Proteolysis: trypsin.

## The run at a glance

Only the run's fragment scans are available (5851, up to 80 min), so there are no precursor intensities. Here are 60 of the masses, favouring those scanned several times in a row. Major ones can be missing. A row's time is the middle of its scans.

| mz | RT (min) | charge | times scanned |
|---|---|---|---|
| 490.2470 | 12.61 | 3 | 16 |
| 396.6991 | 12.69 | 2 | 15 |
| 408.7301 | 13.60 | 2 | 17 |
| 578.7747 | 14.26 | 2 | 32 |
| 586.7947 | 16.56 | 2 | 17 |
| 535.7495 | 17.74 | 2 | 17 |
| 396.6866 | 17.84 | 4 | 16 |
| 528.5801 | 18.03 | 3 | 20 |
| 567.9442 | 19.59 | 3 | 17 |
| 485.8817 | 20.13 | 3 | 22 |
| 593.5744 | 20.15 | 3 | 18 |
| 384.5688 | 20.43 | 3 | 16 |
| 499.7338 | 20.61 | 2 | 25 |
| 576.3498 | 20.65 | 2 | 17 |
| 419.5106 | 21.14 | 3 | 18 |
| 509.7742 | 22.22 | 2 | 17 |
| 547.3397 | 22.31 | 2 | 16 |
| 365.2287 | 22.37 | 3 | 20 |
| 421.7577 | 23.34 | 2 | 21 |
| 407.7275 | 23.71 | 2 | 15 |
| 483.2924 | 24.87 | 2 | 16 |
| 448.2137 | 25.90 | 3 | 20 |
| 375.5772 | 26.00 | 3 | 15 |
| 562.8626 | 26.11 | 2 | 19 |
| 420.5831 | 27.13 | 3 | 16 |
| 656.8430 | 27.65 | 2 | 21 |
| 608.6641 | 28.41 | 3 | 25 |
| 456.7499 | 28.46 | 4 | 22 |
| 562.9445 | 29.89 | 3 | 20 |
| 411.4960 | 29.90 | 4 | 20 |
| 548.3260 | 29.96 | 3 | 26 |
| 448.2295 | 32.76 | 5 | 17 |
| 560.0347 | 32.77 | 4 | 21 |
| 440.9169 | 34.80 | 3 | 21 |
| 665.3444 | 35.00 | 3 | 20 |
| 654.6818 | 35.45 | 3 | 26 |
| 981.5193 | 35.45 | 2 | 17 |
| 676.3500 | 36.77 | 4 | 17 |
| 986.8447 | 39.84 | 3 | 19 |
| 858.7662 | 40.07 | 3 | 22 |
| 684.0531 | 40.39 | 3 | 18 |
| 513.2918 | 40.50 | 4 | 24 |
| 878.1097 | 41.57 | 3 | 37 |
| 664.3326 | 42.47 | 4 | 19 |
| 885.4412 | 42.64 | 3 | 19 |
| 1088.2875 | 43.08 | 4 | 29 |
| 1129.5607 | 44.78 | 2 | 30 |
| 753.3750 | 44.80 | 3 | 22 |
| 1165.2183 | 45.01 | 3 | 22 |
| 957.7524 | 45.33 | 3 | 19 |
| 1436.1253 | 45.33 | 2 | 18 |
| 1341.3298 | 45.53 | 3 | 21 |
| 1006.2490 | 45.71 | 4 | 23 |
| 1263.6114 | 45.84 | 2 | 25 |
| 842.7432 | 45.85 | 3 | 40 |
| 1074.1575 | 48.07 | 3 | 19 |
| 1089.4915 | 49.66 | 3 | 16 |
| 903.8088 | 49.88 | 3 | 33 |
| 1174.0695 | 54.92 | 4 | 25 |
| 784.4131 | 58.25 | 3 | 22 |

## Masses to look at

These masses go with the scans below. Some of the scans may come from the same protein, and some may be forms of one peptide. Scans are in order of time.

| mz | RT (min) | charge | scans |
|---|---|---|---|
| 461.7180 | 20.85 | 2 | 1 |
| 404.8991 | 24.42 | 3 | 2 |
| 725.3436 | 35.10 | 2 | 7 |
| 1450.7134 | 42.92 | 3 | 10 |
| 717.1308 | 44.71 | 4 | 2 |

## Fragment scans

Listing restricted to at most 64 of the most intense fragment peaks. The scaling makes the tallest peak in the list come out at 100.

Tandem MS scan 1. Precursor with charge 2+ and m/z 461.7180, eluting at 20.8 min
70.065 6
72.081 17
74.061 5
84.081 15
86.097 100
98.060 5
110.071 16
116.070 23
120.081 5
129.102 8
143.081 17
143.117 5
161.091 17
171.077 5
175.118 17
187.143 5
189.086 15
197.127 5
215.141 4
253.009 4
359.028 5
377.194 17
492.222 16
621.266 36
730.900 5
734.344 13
Annotation:
mz,ion
175.118,y1
377.194,y3
492.222,y4
621.266,y5
734.344,y6
189.086,b2
171.077,b2-H2O
161.091,a2
74.061,T immonium
86.097,L/I immonium
Candidates:
- STIEDMAR (firm)

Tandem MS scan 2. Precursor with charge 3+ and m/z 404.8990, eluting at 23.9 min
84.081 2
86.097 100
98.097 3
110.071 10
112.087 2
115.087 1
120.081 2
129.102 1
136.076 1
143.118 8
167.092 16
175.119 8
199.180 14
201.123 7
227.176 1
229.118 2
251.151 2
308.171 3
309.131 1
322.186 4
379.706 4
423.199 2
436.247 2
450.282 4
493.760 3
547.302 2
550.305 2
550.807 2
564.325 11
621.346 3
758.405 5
Annotation:
mz,ion
175.119,y1
436.247,y7^2
550.305,y9^2
229.118,b2
201.123,a2
86.097,L/I immonium
112.087,R-NH3 immonium
550.807,y9^2 iso1
Candidates:
- LDIRLSGPWR (good)
- LDILRSGPWR (speculative)
The order of two neighbouring residues is in doubt.

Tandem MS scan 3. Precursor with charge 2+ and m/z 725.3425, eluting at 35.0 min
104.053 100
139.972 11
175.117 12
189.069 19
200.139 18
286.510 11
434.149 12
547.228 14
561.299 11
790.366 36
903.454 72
Annotation:
mz,ion
175.117,y1
561.299,y5
790.366,y7
903.454,y8
189.069,b2
434.149,b4
547.228,b5
104.053,M immonium
Candidates:
- MGMNIINDDITGR (firm)

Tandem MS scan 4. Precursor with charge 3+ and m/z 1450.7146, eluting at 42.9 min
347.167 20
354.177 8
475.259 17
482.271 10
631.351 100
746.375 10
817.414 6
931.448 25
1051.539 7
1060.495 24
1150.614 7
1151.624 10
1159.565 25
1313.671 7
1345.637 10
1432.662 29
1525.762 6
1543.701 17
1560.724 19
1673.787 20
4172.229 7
Annotation:
mz,ion
347.167,y3
475.259,y4
631.351,y6
746.375,y7
817.414,y8
931.448,y9
1060.495,y10
1159.565,y11
1345.637,y12
1432.662,y13
1560.724,y14
1673.787,y15
1543.701,y14-NH3
354.177,internal PAGQ
482.271,internal PAGQK
Candidates:
- VIYPAGQKQEQLAVTNNDENSTYLIQSWVENADGVKDGR (good)

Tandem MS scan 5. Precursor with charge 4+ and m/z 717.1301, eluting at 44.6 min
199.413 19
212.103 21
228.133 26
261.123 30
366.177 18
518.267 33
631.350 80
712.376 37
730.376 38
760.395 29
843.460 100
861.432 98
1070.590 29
Annotation:
mz,ion
518.267,y5
631.350,y6
760.395,y7
861.432,y8
730.376,b7
843.460,b8
1070.590,b10
712.376,b7-H2O
212.103,internal NP
228.133,internal IN
261.123,internal PY
Candidates:
- RSANSLTLINPTPYYLTVTELNAGTR (good)

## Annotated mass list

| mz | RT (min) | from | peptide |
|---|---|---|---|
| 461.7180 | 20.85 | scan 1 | STIEDMAR |
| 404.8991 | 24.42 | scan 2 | LDIRLSGPWR |
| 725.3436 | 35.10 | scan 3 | MGMNIINDDITGR |
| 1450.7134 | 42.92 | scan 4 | VIYPAGQKQEQLAVTNNDENSTYLIQSWVENADGVKDGR |
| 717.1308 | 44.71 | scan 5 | RSANSLTLINPTPYYLTVTELNAGTR |